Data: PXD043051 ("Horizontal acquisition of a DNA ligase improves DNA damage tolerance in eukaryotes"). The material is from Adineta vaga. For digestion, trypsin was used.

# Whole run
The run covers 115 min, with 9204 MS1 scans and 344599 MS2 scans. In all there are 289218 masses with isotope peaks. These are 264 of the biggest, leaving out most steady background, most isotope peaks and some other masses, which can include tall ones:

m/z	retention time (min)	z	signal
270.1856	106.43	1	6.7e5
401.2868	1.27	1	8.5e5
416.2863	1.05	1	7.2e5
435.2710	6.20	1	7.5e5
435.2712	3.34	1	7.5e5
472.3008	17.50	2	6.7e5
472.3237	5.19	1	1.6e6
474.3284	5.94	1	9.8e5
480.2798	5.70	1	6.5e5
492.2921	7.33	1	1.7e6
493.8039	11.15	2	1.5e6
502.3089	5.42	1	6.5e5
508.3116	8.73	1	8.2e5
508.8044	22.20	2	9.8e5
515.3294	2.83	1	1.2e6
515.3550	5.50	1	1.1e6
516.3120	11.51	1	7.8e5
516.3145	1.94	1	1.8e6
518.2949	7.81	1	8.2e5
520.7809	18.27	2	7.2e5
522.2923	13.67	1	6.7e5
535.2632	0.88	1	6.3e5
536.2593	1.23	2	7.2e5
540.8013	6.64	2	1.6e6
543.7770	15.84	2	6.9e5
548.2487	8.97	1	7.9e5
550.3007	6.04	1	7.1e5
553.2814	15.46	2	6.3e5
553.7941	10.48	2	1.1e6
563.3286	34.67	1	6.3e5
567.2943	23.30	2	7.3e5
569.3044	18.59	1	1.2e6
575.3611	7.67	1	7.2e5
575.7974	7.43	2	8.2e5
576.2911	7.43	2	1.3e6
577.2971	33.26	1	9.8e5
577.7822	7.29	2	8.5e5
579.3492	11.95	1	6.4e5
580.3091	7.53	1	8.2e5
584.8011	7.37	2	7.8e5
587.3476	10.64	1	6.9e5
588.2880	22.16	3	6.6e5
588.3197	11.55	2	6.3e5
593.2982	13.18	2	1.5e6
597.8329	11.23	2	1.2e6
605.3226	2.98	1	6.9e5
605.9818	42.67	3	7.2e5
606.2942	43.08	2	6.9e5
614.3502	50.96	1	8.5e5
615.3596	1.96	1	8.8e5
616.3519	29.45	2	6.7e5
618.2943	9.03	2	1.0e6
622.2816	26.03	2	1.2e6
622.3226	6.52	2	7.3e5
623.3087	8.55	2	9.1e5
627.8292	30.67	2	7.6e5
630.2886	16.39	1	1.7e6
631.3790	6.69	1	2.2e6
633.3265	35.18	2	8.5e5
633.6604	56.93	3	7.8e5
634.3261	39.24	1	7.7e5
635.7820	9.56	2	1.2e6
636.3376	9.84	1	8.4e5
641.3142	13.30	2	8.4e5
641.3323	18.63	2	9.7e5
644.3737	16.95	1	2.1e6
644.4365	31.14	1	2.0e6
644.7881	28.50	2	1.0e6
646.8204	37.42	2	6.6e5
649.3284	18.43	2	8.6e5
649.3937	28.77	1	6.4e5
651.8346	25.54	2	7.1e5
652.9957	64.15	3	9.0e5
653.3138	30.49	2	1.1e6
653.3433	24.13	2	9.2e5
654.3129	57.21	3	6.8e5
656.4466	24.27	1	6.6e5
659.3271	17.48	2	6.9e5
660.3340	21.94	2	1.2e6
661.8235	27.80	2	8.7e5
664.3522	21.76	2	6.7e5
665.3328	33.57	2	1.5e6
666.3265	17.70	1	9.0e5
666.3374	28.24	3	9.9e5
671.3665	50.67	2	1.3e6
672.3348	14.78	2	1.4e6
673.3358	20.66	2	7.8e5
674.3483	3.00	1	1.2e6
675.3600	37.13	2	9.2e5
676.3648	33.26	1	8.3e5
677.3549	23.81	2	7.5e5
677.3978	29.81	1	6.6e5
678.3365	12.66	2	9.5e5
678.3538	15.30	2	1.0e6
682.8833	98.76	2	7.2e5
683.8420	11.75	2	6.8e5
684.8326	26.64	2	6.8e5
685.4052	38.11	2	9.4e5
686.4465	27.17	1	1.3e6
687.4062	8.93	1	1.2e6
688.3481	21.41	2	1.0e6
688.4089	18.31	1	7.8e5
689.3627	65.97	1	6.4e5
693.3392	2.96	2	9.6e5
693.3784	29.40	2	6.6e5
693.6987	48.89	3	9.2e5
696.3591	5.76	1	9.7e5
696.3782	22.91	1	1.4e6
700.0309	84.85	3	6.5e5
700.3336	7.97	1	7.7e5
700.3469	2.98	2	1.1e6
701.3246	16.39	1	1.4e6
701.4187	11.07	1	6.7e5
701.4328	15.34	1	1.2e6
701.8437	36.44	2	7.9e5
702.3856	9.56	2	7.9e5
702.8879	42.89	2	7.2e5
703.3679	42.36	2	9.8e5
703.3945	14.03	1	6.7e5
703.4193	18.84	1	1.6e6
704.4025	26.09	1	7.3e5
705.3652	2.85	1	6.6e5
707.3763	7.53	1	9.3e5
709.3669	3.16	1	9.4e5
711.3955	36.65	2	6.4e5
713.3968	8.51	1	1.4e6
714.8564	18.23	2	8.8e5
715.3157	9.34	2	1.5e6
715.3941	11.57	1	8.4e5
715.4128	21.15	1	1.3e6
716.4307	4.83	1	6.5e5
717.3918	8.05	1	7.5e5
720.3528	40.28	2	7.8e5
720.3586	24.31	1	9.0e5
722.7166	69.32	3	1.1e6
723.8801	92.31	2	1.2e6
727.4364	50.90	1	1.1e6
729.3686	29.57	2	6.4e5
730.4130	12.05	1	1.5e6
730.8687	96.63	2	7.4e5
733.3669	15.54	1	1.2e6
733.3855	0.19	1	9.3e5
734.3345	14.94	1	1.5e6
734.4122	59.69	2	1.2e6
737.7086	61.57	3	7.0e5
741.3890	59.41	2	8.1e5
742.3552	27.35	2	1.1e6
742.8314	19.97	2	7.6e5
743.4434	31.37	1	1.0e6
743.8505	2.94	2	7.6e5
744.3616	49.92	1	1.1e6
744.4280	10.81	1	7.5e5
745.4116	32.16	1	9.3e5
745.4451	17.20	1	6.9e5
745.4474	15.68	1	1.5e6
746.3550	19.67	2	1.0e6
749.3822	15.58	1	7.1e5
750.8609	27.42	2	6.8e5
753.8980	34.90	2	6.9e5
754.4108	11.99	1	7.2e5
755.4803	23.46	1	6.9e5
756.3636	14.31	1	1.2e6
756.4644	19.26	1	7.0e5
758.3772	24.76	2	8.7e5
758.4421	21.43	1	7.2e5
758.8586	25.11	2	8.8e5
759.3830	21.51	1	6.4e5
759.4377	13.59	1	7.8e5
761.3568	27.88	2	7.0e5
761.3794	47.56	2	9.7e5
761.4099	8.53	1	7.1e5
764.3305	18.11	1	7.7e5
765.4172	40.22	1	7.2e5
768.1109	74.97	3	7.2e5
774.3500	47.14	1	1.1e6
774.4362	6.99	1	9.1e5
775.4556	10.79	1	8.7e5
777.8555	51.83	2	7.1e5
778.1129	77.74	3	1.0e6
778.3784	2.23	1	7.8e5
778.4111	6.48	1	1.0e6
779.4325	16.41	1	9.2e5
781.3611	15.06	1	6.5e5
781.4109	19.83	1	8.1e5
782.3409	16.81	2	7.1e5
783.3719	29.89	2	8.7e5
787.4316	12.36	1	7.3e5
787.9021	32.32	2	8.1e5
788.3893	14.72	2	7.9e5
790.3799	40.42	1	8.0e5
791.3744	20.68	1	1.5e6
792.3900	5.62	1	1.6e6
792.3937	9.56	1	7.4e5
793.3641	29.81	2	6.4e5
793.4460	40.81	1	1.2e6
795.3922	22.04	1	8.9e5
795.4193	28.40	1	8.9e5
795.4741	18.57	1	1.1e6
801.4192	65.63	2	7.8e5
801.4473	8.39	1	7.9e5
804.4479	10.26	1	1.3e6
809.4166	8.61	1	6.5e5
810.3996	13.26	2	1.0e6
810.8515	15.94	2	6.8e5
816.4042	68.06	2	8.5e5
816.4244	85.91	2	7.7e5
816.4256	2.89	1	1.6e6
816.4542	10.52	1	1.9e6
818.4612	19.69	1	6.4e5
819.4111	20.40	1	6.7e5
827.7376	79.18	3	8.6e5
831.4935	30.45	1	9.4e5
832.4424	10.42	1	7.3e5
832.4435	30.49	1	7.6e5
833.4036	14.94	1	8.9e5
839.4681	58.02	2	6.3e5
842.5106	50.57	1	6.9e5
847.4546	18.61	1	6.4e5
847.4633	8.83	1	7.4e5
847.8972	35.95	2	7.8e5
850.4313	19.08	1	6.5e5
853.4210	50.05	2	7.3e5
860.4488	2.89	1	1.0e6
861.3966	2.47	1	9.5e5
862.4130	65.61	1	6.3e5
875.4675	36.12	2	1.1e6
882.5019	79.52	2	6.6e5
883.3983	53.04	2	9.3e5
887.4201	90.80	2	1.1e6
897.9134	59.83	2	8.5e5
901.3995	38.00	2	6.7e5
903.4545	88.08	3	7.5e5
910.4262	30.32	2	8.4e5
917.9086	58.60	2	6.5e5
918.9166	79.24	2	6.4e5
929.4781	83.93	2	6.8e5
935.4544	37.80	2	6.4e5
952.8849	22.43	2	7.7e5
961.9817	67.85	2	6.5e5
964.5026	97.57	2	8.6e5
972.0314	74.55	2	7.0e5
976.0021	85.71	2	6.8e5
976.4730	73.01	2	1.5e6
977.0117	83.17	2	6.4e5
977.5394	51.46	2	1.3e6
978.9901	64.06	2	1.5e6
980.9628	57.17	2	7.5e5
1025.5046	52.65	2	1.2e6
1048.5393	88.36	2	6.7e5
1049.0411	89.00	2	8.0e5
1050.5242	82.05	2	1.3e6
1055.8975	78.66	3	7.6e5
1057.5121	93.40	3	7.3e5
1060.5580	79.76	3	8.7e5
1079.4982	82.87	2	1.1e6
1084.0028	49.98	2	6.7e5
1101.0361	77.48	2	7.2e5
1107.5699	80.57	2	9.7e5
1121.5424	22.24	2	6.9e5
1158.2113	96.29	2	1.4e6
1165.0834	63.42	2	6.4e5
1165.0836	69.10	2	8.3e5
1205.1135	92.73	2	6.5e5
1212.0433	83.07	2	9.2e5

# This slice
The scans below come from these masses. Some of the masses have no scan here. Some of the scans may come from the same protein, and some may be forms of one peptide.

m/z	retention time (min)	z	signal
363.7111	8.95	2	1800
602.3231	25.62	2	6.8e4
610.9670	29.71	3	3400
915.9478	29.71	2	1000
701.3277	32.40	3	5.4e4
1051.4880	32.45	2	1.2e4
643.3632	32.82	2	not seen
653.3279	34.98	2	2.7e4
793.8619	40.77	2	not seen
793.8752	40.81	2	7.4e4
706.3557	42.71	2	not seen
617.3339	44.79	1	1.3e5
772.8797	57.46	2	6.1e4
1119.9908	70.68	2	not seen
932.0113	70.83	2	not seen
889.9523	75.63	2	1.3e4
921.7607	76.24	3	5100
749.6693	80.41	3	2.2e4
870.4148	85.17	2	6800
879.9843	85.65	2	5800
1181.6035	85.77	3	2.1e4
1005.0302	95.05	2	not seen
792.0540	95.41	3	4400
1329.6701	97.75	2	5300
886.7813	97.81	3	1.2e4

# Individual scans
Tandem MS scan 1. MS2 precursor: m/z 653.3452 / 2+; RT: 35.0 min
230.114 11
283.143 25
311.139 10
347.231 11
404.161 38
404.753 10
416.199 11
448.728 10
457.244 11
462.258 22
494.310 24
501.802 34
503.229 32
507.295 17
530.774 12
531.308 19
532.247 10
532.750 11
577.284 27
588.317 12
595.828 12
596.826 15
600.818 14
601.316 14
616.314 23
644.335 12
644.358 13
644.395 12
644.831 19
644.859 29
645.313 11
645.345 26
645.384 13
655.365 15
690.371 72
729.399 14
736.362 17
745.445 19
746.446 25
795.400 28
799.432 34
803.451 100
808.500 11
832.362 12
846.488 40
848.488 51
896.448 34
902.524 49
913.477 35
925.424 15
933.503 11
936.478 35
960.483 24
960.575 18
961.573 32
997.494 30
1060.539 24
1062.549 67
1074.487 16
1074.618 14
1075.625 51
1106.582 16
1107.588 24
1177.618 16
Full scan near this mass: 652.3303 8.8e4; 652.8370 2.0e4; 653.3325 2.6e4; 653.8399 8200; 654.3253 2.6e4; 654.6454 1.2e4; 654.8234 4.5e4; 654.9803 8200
Peptide call: DKC[Carbamidomethyl]VIIDDSIK
ID confidence: almost certain, 99%
From: Uncharacterized protein (EDS130_LOCUS3672, A0A813R5C7, Adineta ricciae)
Matched peaks:
347.231 y3
462.258 y4
577.284 y5
690.371 y6
803.451 y7
902.524 y8
1062.549 y9
595.828 y10++
404.161 b3
503.229 b4
616.314 b5
729.399 b6
588.317 a5
644.335 precursor-H2O++
644.831 precursor-NH3++

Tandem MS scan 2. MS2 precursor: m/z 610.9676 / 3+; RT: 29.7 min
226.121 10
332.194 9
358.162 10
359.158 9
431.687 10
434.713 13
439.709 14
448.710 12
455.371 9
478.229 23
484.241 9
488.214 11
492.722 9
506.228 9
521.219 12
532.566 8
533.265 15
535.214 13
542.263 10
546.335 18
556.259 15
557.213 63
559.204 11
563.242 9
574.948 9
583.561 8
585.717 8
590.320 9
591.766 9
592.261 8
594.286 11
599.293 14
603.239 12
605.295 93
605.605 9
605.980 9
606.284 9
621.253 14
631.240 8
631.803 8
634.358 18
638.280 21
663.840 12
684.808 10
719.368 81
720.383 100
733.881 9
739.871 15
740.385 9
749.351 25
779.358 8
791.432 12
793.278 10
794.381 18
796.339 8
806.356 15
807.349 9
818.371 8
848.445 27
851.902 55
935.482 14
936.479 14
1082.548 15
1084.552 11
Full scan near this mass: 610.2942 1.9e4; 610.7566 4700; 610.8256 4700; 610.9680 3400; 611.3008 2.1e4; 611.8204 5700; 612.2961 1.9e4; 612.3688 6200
Peptide call: KDFDDKFSGSASTIQGK
ID confidence: highly likely, 95%
From: Uncharacterized protein (EDS130_LOCUS3672, A0A813R5C7, Adineta ricciae)
Matched peaks:
332.194 y3
546.335 y5
791.432 y8
848.445 y9
935.482 y10
1082.548 y11
794.381 y15++
851.902 y16++
506.228 b4
621.253 b5
749.351 b6
448.710 b7++
533.265 y11-NH3++
226.121 b2-H2O
488.214 b4-H2O
603.239 b5-H2O
439.709 b7-H2O++
684.808 b13-H2O++
478.229 a4
605.295 precursor-NH3+++
359.158 int DDK
936.479 y10 13C

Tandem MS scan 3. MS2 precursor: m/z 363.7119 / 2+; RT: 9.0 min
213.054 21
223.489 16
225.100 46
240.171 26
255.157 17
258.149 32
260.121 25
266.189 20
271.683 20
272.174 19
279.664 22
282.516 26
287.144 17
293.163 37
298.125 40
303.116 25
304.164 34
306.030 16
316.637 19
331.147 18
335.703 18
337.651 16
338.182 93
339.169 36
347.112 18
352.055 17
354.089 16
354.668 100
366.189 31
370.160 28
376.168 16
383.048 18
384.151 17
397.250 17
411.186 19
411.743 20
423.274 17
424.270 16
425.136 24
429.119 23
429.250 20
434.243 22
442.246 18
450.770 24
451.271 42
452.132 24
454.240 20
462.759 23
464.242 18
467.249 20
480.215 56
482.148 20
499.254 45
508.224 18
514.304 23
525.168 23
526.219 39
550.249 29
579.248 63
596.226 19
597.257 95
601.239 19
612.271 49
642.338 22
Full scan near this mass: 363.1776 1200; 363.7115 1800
Peptide call: not identified

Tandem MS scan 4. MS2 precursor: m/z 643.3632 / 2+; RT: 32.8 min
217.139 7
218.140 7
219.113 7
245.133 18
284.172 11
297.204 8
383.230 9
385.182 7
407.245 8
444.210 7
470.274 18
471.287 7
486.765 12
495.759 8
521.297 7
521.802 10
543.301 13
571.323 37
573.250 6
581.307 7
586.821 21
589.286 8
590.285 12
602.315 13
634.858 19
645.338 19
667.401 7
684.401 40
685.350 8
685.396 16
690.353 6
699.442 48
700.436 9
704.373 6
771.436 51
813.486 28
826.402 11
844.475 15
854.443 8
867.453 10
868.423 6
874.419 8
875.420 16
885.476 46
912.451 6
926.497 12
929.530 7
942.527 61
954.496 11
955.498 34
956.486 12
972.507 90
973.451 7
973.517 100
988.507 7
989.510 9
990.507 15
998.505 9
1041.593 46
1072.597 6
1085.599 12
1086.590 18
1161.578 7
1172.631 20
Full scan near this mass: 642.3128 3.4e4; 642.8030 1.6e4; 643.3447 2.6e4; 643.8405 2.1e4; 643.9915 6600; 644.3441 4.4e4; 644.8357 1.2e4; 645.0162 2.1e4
Peptide call: LSISNSLTSVHK
ID confidence: almost certain, 99%
From: RGS domain-containing protein (XAT740_LOCUS29256, A0A815EDI8, Adineta ricciae)
Matched peaks:
284.172 y2
470.274 y4
571.323 y5
684.401 y6
771.436 y7
885.476 y8
972.507 y9
486.765 y9++
1085.599 y10
543.301 y10++
1172.631 y11
586.821 y11++
602.315 b6
954.496 y9-H2O
955.498 y9-NH3
383.230 b4-H2O
634.858 precursor-NH3++
973.517 y9 13C

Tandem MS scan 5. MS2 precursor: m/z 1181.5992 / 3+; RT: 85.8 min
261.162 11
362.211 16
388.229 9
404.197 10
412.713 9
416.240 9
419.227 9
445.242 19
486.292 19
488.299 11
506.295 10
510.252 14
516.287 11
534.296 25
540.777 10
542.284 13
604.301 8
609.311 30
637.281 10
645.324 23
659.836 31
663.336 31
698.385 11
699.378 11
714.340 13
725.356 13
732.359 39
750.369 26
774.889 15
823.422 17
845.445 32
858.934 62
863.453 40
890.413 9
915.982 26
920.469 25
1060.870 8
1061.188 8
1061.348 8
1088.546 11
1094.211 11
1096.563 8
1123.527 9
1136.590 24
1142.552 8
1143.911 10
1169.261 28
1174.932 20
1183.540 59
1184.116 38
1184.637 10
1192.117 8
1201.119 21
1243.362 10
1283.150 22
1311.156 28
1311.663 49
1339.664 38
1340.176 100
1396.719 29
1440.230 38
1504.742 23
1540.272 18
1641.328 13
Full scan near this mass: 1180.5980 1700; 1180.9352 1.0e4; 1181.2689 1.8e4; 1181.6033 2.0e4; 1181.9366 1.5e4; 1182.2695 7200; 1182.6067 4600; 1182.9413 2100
Peptide call: LFTTAESLGGYESLVELPAVM[Oxidation]THASVPEEHRR
ID confidence: highly likely, 85%
From: cystathionine gamma-lyase (EDS130_LOCUS13583, A0A814EXE2, Adineta ricciae)
Matched peaks:
823.422 y6
540.777 y9++
609.311 y10++
659.836 y11++
1061.188 y29+++
261.162 b2
362.211 b3
534.296 b5
663.336 b6
750.369 b7
863.453 b8
920.469 b9
1311.156 b25++
445.242 b4-H2O
516.287 b5-H2O
645.324 b6-H2O
732.359 b7-H2O
845.445 b8-H2O
506.295 a5
1311.663 b25++ 13C

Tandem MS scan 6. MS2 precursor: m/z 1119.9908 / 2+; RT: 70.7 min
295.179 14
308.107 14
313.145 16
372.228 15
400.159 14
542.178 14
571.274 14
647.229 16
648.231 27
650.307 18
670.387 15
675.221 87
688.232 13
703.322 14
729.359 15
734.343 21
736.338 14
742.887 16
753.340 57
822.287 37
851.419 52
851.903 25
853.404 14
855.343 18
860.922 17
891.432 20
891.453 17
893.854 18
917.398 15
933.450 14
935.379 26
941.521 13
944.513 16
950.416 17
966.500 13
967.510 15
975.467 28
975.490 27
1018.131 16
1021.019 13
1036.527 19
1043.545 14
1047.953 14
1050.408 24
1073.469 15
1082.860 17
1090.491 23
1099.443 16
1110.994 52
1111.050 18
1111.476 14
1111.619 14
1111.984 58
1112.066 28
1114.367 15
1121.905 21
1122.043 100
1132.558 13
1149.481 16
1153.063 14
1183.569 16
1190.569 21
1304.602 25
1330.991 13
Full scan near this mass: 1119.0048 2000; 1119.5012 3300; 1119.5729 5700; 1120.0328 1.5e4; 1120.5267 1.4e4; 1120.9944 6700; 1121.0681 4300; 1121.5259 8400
Peptide call: FC[Carbamidomethyl]DDHFLDVDQLYKHMR
ID confidence: less likely, 30%
From: RING-type E3 ubiquitin transferase (KXQ929_LOCUS7956, A0A818RRF8, Adineta steineri), if the peptide is right
Matched peaks:
851.419 y13++
308.107 b2
675.221 b5
822.287 b6
935.379 b7
1050.408 b8
1149.481 b9
647.229 a5
1110.994 precursor-H2O++
1111.476 precursor-NH3++

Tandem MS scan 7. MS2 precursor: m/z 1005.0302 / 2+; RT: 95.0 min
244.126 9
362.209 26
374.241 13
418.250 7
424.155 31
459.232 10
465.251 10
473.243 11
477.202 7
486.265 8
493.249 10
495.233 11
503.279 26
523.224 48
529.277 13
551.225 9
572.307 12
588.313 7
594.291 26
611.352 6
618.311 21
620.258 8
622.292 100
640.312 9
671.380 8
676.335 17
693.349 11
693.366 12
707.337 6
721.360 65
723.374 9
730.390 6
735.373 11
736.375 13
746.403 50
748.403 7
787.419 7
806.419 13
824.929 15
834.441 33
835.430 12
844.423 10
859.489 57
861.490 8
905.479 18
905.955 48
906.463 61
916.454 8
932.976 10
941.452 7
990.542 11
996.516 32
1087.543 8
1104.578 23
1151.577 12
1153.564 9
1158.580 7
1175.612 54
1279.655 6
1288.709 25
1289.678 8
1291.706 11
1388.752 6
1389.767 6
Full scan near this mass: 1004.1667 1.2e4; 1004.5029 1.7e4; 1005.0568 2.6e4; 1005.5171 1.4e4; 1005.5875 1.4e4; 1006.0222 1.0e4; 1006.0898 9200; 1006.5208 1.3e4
Peptide call: VVYMEVIANMIKDELNK
ID confidence: almost certain, 99%
From: Uncharacterized protein (EDS130_LOCUS3672, A0A813R5C7, Adineta ricciae)
Matched peaks:
374.241 y3
503.279 y4
618.311 y5
746.403 y6
859.489 y7
990.542 y8
1104.578 y9
1175.612 y10
588.313 y10++
1288.709 y11
905.955 y15++
362.209 b3
493.249 b4
622.292 b5
721.360 b6
834.441 b7
905.479 b8
244.126 y2-NH3
486.265 y4-NH3
1087.543 y9-NH3
1158.580 y10-NH3
465.251 a4
693.366 a6
996.516 precursor-NH3++
424.155 int YME
473.243 int MEVI
523.224 int VYME
906.463 y15++ 13C

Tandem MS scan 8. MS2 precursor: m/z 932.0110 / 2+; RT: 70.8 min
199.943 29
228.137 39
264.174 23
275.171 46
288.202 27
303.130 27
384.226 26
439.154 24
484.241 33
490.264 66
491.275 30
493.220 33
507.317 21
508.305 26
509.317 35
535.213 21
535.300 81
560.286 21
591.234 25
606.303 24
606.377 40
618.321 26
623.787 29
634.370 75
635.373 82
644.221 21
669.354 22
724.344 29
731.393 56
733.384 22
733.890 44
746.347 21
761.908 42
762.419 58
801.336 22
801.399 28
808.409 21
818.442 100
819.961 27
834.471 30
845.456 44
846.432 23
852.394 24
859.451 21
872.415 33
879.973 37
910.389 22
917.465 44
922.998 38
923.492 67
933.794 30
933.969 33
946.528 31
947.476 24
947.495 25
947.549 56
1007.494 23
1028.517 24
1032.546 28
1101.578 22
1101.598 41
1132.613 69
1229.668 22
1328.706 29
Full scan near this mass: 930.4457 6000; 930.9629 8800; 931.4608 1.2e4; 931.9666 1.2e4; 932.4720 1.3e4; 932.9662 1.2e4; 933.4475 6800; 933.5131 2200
Peptide call: NLLAHVQAIGDLGASDIR
ID confidence: highly likely, 90%
From: Uncharacterized protein (EDS130_LOCUS3672, A0A813R5C7, Adineta ricciae)
Matched peaks:
288.202 y2
490.264 y4
618.321 y6
731.393 y7
846.432 y8
761.908 y15++
818.442 y16++
228.137 b2
1132.613 b11
922.998 precursor-H2O++
923.492 precursor-NH3++

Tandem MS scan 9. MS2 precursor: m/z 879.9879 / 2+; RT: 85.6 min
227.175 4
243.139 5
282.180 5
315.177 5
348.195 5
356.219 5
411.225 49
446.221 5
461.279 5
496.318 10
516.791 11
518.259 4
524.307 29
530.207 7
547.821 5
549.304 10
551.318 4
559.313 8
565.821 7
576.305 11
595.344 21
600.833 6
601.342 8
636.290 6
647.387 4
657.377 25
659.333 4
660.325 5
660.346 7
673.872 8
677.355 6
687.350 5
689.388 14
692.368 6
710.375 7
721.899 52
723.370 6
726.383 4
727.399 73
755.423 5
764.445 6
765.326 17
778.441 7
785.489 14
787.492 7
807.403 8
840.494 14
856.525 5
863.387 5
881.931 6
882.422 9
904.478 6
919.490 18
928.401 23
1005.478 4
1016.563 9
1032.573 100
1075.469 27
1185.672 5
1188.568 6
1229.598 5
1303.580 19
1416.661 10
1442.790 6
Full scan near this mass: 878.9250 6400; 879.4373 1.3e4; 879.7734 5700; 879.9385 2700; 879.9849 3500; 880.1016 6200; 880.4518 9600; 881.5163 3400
Peptide call: unassigned

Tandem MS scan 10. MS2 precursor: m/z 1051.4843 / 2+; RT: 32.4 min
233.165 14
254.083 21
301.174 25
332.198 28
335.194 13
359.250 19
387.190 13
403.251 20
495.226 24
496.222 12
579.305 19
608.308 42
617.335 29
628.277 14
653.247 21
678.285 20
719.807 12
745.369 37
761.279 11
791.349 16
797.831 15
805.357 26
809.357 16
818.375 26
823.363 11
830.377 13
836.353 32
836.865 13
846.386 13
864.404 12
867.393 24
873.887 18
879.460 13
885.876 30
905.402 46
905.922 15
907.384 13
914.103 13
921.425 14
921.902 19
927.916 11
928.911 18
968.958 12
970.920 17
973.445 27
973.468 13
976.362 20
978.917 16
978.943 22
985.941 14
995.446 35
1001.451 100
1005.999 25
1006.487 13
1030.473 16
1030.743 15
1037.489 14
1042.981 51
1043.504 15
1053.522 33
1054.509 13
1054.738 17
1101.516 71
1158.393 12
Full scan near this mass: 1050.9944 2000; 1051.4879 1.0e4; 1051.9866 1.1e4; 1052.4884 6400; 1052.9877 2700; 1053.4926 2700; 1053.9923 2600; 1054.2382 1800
Peptide call: IFAVGEC[Carbamidomethyl]SHPVC[Carbamidomethyl]HLC[Carbamidomethyl]STK
ID confidence: almost certain, 99%
From: RING-type E3 ubiquitin transferase (KXQ929_LOCUS7956, A0A818RRF8, Adineta steineri)
Matched peaks:
335.194 y3
495.226 y4
608.308 y5
745.369 y6
905.402 y7
1101.516 y9
836.353 y14++
885.876 y15++
921.425 y16++
332.198 b3
617.335 b6
864.404 b8
1001.451 b9
927.916 b16++
985.941 y17-H2O++
846.386 b8-H2O
233.165 a2
1042.981 precursor-NH3++

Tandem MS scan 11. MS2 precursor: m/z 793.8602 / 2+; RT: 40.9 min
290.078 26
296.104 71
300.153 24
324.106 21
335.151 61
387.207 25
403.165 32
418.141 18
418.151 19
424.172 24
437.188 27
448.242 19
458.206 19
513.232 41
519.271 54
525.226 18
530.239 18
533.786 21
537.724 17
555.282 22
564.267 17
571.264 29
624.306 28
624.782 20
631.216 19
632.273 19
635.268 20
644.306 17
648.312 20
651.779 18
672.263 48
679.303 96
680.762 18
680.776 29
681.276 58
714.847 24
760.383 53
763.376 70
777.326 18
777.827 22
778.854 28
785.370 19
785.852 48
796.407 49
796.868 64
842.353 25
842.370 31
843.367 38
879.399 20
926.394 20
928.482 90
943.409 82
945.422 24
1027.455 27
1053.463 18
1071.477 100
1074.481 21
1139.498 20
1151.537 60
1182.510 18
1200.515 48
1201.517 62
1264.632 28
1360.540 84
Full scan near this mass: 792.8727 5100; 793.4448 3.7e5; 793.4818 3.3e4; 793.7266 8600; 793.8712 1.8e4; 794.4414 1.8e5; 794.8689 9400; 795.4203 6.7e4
Peptide call: ILC[Carbamidomethyl]EQTYC[Carbamidomethyl]AIC[Carbamidomethyl]R
ID confidence: almost certain, 99%
From: RING-type E3 ubiquitin transferase (KXQ929_LOCUS7956, A0A818RRF8, Adineta steineri)
Matched peaks:
335.151 y2
448.242 y3
519.271 y4
679.303 y5
842.370 y6
943.409 y7
1071.477 y8
1200.515 y9
1360.540 y10
680.776 y10++
387.207 b3
644.306 b5
1139.498 b9
926.394 y7-NH3
1053.463 y8-H2O
1182.510 y9-H2O
672.263 y10-NH3++
403.165 int LC[Carbamidomethyl]E
418.141 int C[Carbamidomethyl]EQ
1201.517 y9 13C

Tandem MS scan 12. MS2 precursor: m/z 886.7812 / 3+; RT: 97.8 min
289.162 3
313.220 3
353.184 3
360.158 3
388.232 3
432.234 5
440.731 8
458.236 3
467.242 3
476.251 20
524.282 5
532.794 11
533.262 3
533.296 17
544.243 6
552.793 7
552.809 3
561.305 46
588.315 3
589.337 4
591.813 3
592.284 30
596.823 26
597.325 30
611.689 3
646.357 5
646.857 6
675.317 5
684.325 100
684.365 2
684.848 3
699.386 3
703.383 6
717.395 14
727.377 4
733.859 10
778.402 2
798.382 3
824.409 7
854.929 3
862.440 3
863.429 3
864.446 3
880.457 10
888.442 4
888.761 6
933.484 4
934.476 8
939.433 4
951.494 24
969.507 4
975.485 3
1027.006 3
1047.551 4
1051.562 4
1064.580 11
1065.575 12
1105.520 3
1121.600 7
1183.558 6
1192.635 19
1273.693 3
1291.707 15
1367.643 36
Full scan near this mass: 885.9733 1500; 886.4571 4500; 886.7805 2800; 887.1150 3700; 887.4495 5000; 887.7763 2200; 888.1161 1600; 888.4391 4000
Peptide call: QLSFLQYAIGAVPSPFDC[Carbamidomethyl]YLVNR
ID confidence: almost certain, 99%
From: cystathionine gamma-lyase (EDS130_LOCUS13583, A0A814EXE2, Adineta ricciae)
Matched peaks:
289.162 y2
388.232 y3
824.409 y6
939.433 y7
1183.558 y9
592.284 y9++
1367.643 y11
684.325 y11++
733.859 y12++
476.251 b4
589.337 b5
717.395 b6
880.457 b7
951.494 b8
1064.580 b9
1121.600 b10
1192.635 b11
1291.707 b12
675.317 y11-H2O++
1027.006 y18-NH3++
458.236 b4-H2O
699.386 b6-H2O
862.440 b7-H2O
863.429 b7-NH3
933.484 b8-H2O
934.476 b8-NH3
1047.551 b9-NH3
1273.693 b12-H2O
360.158 int PFD
544.243 int PSPFD
1065.575 b9 13C

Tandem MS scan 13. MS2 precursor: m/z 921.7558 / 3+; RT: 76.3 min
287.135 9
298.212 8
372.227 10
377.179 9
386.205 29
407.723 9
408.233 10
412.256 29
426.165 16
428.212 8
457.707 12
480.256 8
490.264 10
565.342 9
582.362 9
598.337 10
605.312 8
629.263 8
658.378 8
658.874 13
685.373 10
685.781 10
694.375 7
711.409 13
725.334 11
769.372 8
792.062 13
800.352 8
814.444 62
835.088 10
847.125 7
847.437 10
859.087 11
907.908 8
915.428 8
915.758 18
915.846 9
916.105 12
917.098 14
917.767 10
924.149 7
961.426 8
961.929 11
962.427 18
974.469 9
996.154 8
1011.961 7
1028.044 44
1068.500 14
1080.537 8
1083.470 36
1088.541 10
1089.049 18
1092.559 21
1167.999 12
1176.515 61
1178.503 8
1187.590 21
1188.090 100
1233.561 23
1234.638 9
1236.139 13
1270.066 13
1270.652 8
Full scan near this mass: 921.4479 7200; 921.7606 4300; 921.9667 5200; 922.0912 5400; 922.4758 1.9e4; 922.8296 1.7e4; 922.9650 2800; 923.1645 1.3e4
Peptide call: ANLIWSTYLHDTDDGSC[Carbamidomethyl]PINIDSR
ID confidence: highly likely, 90%
From: RGS domain-containing protein (XAT740_LOCUS29256, A0A815EDI8, Adineta ricciae)
Matched peaks:
377.179 y3
490.264 y4
814.444 y7
407.723 y7++
974.469 y8
1233.561 y11
907.908 y16++
1083.470 y19++
1176.515 y20++
412.256 b4
598.337 b5
685.373 b6
1167.999 y20-NH3++
915.758 precursor-H2O+++

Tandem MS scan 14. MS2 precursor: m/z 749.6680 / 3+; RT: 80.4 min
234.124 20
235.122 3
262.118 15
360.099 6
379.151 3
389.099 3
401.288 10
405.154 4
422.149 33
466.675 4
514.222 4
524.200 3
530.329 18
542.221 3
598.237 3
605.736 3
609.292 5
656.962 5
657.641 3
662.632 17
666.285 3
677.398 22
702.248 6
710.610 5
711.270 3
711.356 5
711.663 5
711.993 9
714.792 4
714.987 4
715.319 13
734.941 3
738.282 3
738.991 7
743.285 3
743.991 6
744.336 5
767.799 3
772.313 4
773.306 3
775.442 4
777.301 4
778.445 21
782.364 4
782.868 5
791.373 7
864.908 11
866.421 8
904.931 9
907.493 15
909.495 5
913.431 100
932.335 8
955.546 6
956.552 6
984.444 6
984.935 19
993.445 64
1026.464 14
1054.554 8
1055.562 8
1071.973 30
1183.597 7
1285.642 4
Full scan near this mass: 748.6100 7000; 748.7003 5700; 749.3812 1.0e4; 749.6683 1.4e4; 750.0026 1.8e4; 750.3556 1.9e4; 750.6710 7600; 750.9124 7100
Peptide call: NFC[Carbamidomethyl]PFC[Carbamidomethyl]HSE[Methyl]FETFEILR
ID confidence: about even, 55%
From: RING-type E3 ubiquitin transferase (KXQ929_LOCUS7956, A0A818RRF8, Adineta steineri), if the peptide is right
Matched peaks:
401.288 y3
530.329 y4
677.398 y5
778.445 y6
907.493 y7
1054.554 y8
711.356 y11++
791.373 y12++
864.908 y13++
913.431 y14++
609.292 y14+++
993.445 y15++
662.632 y15+++
262.118 b2
422.149 b3
782.364 y12-H2O++
984.444 y15-H2O++
984.935 y15-NH3++
777.301 b12-NH3++
234.124 a2
743.991 precursor-NH3+++
542.221 int PFC[Carbamidomethyl]H
772.313 int PFC[Carbamidomethyl]HSE[Methyl]
782.868 y12-H2O++ 13C
1055.562 y8 13C

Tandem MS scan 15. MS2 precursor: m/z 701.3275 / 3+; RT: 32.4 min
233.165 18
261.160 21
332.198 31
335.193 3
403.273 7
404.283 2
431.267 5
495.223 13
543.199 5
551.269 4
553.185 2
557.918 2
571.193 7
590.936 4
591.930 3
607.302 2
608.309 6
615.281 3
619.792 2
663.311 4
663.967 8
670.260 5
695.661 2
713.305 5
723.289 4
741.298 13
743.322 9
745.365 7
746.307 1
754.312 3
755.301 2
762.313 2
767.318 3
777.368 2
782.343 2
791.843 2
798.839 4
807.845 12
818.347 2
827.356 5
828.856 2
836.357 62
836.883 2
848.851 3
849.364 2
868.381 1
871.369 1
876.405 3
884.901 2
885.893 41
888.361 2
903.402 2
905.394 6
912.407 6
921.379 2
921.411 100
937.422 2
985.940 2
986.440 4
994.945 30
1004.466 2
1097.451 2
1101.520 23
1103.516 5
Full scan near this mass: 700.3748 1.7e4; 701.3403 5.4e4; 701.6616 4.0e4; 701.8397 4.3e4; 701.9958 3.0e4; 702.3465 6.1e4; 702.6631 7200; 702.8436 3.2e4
The same neutral mass as scan 10, at another charge and at about the same time. The peaks in common include that scan's y4, y5, y6, y7, y9, y14++, y15++ and y16++.
Peptide call: IFAVGEC[Carbamidomethyl]SHPVC[Carbamidomethyl]HLC[Carbamidomethyl]STK
ID confidence: almost certain, 99%
From: RING-type E3 ubiquitin transferase (KXQ929_LOCUS7956, A0A818RRF8, Adineta steineri)
Matched peaks:
335.193 y3
495.223 y4
608.309 y5
745.365 y6
905.394 y7
1004.466 y8
1101.520 y9
551.269 y9++
619.792 y10++
663.311 y11++
743.322 y12++
807.845 y13++
836.357 y14++
885.893 y15++
921.411 y16++
994.945 y17++
261.160 b2
332.198 b3
431.267 b4
777.368 b7
888.361 y7-NH3
798.839 y13-H2O++
827.356 y14-H2O++
912.407 y16-H2O++
985.940 y17-H2O++
233.165 a2
403.273 a4
607.302 int PVC[Carbamidomethyl]HL
986.440 y17-H2O++ 13C

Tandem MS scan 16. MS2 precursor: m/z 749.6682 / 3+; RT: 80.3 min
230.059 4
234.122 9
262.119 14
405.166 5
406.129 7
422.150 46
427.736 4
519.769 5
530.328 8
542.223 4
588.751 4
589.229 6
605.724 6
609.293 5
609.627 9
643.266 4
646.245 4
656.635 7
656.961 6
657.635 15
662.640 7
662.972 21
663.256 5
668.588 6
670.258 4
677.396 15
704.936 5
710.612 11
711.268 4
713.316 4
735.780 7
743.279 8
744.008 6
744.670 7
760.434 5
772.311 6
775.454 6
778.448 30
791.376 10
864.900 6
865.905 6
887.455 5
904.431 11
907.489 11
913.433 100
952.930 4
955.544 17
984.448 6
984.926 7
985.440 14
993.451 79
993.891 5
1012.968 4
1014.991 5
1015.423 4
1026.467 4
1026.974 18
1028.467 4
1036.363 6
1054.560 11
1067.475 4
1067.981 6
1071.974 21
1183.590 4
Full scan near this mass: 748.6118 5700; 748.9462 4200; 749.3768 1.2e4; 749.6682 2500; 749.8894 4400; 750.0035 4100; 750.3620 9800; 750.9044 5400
Peptide call: NFC[Carbamidomethyl]PFC[Carbamidomethyl]HSE[Methyl]FETFEILR
ID confidence: more likely than not, 75%
From: RING-type E3 ubiquitin transferase (KXQ929_LOCUS7956, A0A818RRF8, Adineta steineri), if the peptide is right
Matched peaks:
530.328 y4
677.396 y5
778.448 y6
907.489 y7
1054.560 y8
791.376 y12++
864.900 y13++
913.433 y14++
609.293 y14+++
993.451 y15++
262.119 b2
422.150 b3
760.434 y6-H2O
904.431 y14-H2O++
984.448 y15-H2O++
984.926 y15-NH3++
234.122 a2
542.223 int PFC[Carbamidomethyl]H
772.311 int PFC[Carbamidomethyl]HSE[Methyl]
609.627 y14+++ 13C

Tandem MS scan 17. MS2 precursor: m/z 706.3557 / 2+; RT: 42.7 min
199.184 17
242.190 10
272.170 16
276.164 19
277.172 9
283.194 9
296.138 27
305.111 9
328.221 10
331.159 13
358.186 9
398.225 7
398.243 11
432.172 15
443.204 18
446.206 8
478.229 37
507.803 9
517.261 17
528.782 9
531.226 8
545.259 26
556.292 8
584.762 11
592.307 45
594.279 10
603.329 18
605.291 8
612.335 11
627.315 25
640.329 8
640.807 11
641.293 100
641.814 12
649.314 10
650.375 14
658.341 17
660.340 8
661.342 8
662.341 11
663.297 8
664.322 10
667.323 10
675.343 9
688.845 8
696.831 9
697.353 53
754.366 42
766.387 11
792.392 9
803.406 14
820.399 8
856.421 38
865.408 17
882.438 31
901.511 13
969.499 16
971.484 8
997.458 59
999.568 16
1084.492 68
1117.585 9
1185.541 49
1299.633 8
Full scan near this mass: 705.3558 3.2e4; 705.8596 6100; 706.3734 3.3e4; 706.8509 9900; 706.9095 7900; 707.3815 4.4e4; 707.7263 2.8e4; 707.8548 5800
Peptide call: LLTSDQLYSDTR
ID confidence: almost certain, 99%
From: Uncharacterized protein (EDS130_LOCUS3672, A0A813R5C7, Adineta ricciae)
Matched peaks:
276.164 y2
478.229 y4
641.293 y5
754.366 y6
882.438 y7
997.458 y8
1084.492 y9
1185.541 y10
328.221 b3
658.341 b6
865.408 y7-NH3
584.762 y10-NH3++
640.807 y11-H2O++
640.329 b6-H2O
199.184 a2
697.353 precursor-H2O++
432.172 int TSDQ

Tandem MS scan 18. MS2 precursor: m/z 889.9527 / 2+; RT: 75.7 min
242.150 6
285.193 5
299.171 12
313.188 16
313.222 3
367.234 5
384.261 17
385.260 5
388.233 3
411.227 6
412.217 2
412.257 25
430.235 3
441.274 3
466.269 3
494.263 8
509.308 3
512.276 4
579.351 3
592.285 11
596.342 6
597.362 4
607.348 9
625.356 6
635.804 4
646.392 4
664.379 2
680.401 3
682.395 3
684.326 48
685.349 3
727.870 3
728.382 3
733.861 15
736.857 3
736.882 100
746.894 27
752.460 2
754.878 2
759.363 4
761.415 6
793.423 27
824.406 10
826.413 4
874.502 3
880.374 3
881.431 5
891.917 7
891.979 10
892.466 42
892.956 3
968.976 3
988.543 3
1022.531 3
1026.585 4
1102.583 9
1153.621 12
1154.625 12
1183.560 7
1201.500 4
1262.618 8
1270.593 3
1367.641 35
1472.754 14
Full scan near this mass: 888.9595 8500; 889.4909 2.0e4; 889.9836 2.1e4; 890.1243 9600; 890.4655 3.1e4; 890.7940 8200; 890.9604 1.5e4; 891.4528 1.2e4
Compared with scan 12, the neutral mass is about 879.43 Da lighter. Shared peaks include that scan's y3, y6, y9, y9++, y11, y11++ and y12++.
Peptide call: AIGAVPSPFDC[Carbamidomethyl]YLVNR
ID confidence: almost certain, 99%
From: cystathionine gamma-lyase (EDS130_LOCUS13583, A0A814EXE2, Adineta ricciae)
Matched peaks:
388.233 y3
664.379 y5
824.406 y6
1183.560 y9
592.285 y9++
1270.593 y10
635.804 y10++
1367.641 y11
684.326 y11++
733.861 y12++
242.150 b3
313.188 b4
412.257 b5
509.308 b6
596.342 b7
285.193 a4
384.261 a5
881.431 precursor-NH3++

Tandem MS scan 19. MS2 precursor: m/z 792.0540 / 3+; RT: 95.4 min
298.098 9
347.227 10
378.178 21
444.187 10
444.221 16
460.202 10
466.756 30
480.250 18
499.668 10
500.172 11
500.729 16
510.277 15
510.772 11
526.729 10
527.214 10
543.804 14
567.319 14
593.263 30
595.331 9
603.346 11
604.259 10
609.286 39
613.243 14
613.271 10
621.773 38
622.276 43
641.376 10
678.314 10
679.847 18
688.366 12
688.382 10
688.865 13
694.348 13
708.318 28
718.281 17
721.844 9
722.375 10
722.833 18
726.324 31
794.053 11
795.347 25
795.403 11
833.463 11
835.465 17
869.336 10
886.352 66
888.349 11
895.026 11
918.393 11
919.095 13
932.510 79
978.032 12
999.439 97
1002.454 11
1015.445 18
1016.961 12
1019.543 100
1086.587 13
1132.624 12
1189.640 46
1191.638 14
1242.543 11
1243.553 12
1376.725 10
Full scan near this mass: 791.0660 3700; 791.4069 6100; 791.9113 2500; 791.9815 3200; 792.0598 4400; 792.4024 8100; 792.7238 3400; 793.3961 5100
Peptide call: unidentified

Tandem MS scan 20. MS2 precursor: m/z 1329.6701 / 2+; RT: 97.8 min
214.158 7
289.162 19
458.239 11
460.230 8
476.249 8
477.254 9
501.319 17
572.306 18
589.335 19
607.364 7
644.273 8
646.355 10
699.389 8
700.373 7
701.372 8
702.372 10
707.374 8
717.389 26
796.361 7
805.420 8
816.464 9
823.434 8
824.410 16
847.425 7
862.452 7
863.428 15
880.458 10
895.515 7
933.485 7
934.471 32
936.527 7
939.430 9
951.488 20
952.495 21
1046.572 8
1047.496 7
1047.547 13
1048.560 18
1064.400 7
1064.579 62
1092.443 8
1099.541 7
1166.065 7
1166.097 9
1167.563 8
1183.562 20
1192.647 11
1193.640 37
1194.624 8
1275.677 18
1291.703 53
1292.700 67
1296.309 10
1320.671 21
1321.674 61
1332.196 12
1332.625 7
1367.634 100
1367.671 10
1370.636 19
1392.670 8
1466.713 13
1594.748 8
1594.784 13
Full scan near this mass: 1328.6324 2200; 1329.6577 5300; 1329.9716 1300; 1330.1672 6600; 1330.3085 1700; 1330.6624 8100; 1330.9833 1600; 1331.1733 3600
Same neutral mass as scan 12, in a different charge state and at about the same time. The peaks in common include scan 12's b9, b11, b12, y2, y6, y7, y9 and y11.
Peptide call: QLSFLQYAIGAVPSPFDC[Carbamidomethyl]YLVNR
ID confidence: almost certain, 99%
From: cystathionine gamma-lyase (EDS130_LOCUS13583, A0A814EXE2, Adineta ricciae)
Matched peaks:
289.162 y2
501.319 y4
824.410 y6
939.430 y7
1183.562 y9
1367.634 y11
1466.713 y12
1594.784 y14
476.249 b4
589.335 b5
717.389 b6
880.458 b7
951.488 b8
1064.579 b9
1192.647 b11
1291.703 b12
458.239 b4-H2O
572.306 b5-NH3
699.389 b6-H2O
700.373 b6-NH3
862.452 b7-H2O
863.428 b7-NH3
933.485 b8-H2O
934.471 b8-NH3
1046.572 b9-H2O
1047.547 b9-NH3
214.158 a2
1320.671 precursor-H2O++
952.495 b8 13C
1292.700 b12 13C

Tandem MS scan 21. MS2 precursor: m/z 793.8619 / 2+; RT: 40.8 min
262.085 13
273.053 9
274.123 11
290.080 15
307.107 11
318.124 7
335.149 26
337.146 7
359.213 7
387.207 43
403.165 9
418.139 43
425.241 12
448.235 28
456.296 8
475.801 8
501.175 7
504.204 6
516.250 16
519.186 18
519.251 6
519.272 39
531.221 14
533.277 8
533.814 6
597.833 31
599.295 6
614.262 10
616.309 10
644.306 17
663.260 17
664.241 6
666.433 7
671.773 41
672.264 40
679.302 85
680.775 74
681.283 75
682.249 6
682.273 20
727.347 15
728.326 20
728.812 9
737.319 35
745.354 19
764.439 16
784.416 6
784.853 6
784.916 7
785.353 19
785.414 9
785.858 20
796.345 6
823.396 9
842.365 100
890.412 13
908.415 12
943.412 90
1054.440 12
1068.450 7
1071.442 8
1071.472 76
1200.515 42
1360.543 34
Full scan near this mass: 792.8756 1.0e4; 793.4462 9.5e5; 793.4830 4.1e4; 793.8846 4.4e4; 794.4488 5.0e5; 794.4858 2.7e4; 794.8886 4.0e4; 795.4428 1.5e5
The same precursor as scan 11 and at about the same time. Recurring here: scan 11's y4, y5, y6, y7, y8, y9, y10 and y10++.
Peptide call: ILC[Carbamidomethyl]EQTYC[Carbamidomethyl]AIC[Carbamidomethyl]R
ID confidence: almost certain, 99%
From: RING-type E3 ubiquitin transferase (KXQ929_LOCUS7956, A0A818RRF8, Adineta steineri)
Matched peaks:
335.149 y2
448.235 y3
519.272 y4
679.302 y5
842.365 y6
943.412 y7
1071.472 y8
1200.515 y9
1360.543 y10
680.775 y10++
737.319 y11++
387.207 b3
516.250 b4
644.306 b5
745.354 b6
908.415 b7
1068.450 b8
318.124 y2-NH3
1054.440 y8-NH3
671.773 y10-H2O++
672.264 y10-NH3++
728.812 y11-NH3++
727.347 b6-H2O
728.326 b6-NH3
890.412 b7-H2O
359.213 a3
616.309 a5
784.853 precursor-H2O++
785.353 precursor-NH3++
262.085 int C[Carbamidomethyl]E-CO
274.123 int LC[Carbamidomethyl]
290.080 int C[Carbamidomethyl]E
403.165 int LC[Carbamidomethyl]E
418.139 int C[Carbamidomethyl]EQ
519.186 int C[Carbamidomethyl]EQT
531.221 int LC[Carbamidomethyl]EQ
681.283 y10++ 13C
785.858 precursor-NH3++ 13C

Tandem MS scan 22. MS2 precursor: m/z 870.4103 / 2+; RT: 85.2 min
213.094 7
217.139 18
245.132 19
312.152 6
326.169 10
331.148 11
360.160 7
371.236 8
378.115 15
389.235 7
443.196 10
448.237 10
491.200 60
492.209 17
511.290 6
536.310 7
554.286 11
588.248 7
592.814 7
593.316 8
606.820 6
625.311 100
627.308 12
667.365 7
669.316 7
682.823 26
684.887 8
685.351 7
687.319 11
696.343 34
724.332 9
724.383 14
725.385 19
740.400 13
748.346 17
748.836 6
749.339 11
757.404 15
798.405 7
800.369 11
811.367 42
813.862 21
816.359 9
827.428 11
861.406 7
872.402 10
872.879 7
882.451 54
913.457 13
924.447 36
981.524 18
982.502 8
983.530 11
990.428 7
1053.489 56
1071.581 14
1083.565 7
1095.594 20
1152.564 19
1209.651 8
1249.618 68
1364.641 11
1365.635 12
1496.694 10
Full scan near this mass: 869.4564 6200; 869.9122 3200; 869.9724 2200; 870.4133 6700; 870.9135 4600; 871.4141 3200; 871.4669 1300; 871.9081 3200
Peptide call: LMMDPVELDC[Carbamidomethyl]FELK
ID confidence: almost certain, 99%
From: Annexin (XAT740_LOCUS33106, A0A815JMA4, Adineta ricciae)
Matched peaks:
389.235 y3
536.310 y4
696.343 y5
811.367 y6
924.447 y7
1053.489 y8
1152.564 y9
1249.618 y10
625.311 y10++
1364.641 y11
682.823 y11++
748.346 y12++
813.862 y13++
245.132 b2
491.200 b4
588.248 b5
687.319 b6
816.359 b7
371.236 y3-H2O
669.316 b6-H2O
217.139 a2
861.406 precursor-H2O++
326.169 int PVE
378.115 int MMD
443.196 int MDPV
554.286 int PVELD
1365.635 y11 13C

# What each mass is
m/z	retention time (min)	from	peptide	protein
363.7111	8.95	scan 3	not assigned	-
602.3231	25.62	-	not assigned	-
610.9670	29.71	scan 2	KDFDDKFSGSASTIQGK	Uncharacterized protein (A0A813R5C7)
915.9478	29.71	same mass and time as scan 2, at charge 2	KDFDDKFSGSASTIQGK	Uncharacterized protein (A0A813R5C7)
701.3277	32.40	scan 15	IFAVGEC[Carbamidomethyl]SHPVC[Carbamidomethyl]HLC[Carbamidomethyl]STK	RING-type E3 ubiquitin transferase (A0A818RRF8)
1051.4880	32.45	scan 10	IFAVGEC[Carbamidomethyl]SHPVC[Carbamidomethyl]HLC[Carbamidomethyl]STK	RING-type E3 ubiquitin transferase (A0A818RRF8)
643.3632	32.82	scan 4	LSISNSLTSVHK	RGS domain-containing protein (A0A815EDI8)
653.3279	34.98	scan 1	DKC[Carbamidomethyl]VIIDDSIK	Uncharacterized protein (A0A813R5C7)
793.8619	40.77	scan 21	ILC[Carbamidomethyl]EQTYC[Carbamidomethyl]AIC[Carbamidomethyl]R	RING-type E3 ubiquitin transferase (A0A818RRF8)
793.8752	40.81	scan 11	ILC[Carbamidomethyl]EQTYC[Carbamidomethyl]AIC[Carbamidomethyl]R	RING-type E3 ubiquitin transferase (A0A818RRF8)
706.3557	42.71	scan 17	LLTSDQLYSDTR	Uncharacterized protein (A0A813R5C7)
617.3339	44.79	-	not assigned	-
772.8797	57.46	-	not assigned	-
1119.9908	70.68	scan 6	FC[Carbamidomethyl]DDHFLDVDQLYKHMR (only a guess)	RING-type E3 ubiquitin transferase (A0A818RRF8), if the peptide is right
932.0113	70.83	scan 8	NLLAHVQAIGDLGASDIR	Uncharacterized protein (A0A813R5C7)
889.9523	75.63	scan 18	AIGAVPSPFDC[Carbamidomethyl]YLVNR	cystathionine gamma-lyase (A0A814EXE2)
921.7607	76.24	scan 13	ANLIWSTYLHDTDDGSC[Carbamidomethyl]PINIDSR	RGS domain-containing protein (A0A815EDI8)
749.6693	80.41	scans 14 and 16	NFC[Carbamidomethyl]PFC[Carbamidomethyl]HSE[Methyl]FETFEILR (uncertain)	RING-type E3 ubiquitin transferase (A0A818RRF8), if the peptide is right
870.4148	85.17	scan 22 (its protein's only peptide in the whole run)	LMMDPVELDC[Carbamidomethyl]FELK	Annexin (A0A815JMA4) (rests on one peptide)
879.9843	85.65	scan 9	not assigned	-
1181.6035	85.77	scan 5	LFTTAESLGGYESLVELPAVM[Oxidation]THASVPEEHRR	cystathionine gamma-lyase (A0A814EXE2)
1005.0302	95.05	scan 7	VVYMEVIANMIKDELNK	Uncharacterized protein (A0A813R5C7)
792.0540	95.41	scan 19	not assigned	-
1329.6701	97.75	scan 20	QLSFLQYAIGAVPSPFDC[Carbamidomethyl]YLVNR	cystathionine gamma-lyase (A0A814EXE2)
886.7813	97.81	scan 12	QLSFLQYAIGAVPSPFDC[Carbamidomethyl]YLVNR	cystathionine gamma-lyase (A0A814EXE2)

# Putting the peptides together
- Scans 1, 2, 7, 8 and 17: 5 peptides of Uncharacterized protein (EDS130_LOCUS3672, A0A813R5C7, Adineta ricciae). These scans cover residues 61-89, 112-128, 322-333 and 356-372 of its 833 residues.
- Scans 4 and 13: 2 peptides of RGS domain-containing protein (XAT740_LOCUS29256, A0A815EDI8, Adineta ricciae). These scans cover residues 62-73 and 147-170 of its 487 residues.
- Scans 5, 12, 18 and 20: 3 peptides of cystathionine gamma-lyase (EDS130_LOCUS13583, A0A814EXE2, Adineta ricciae). These scans cover residues 249-271 and 349-380 of its 418 residues.
- Scans 10, 11, 15 and 21: 2 peptides of RING-type E3 ubiquitin transferase (KXQ929_LOCUS7956, A0A818RRF8, Adineta steineri). These scans cover residues 19-36 and 39-50 of its 965 residues. Scans 6, 14 and 16 may belong here too.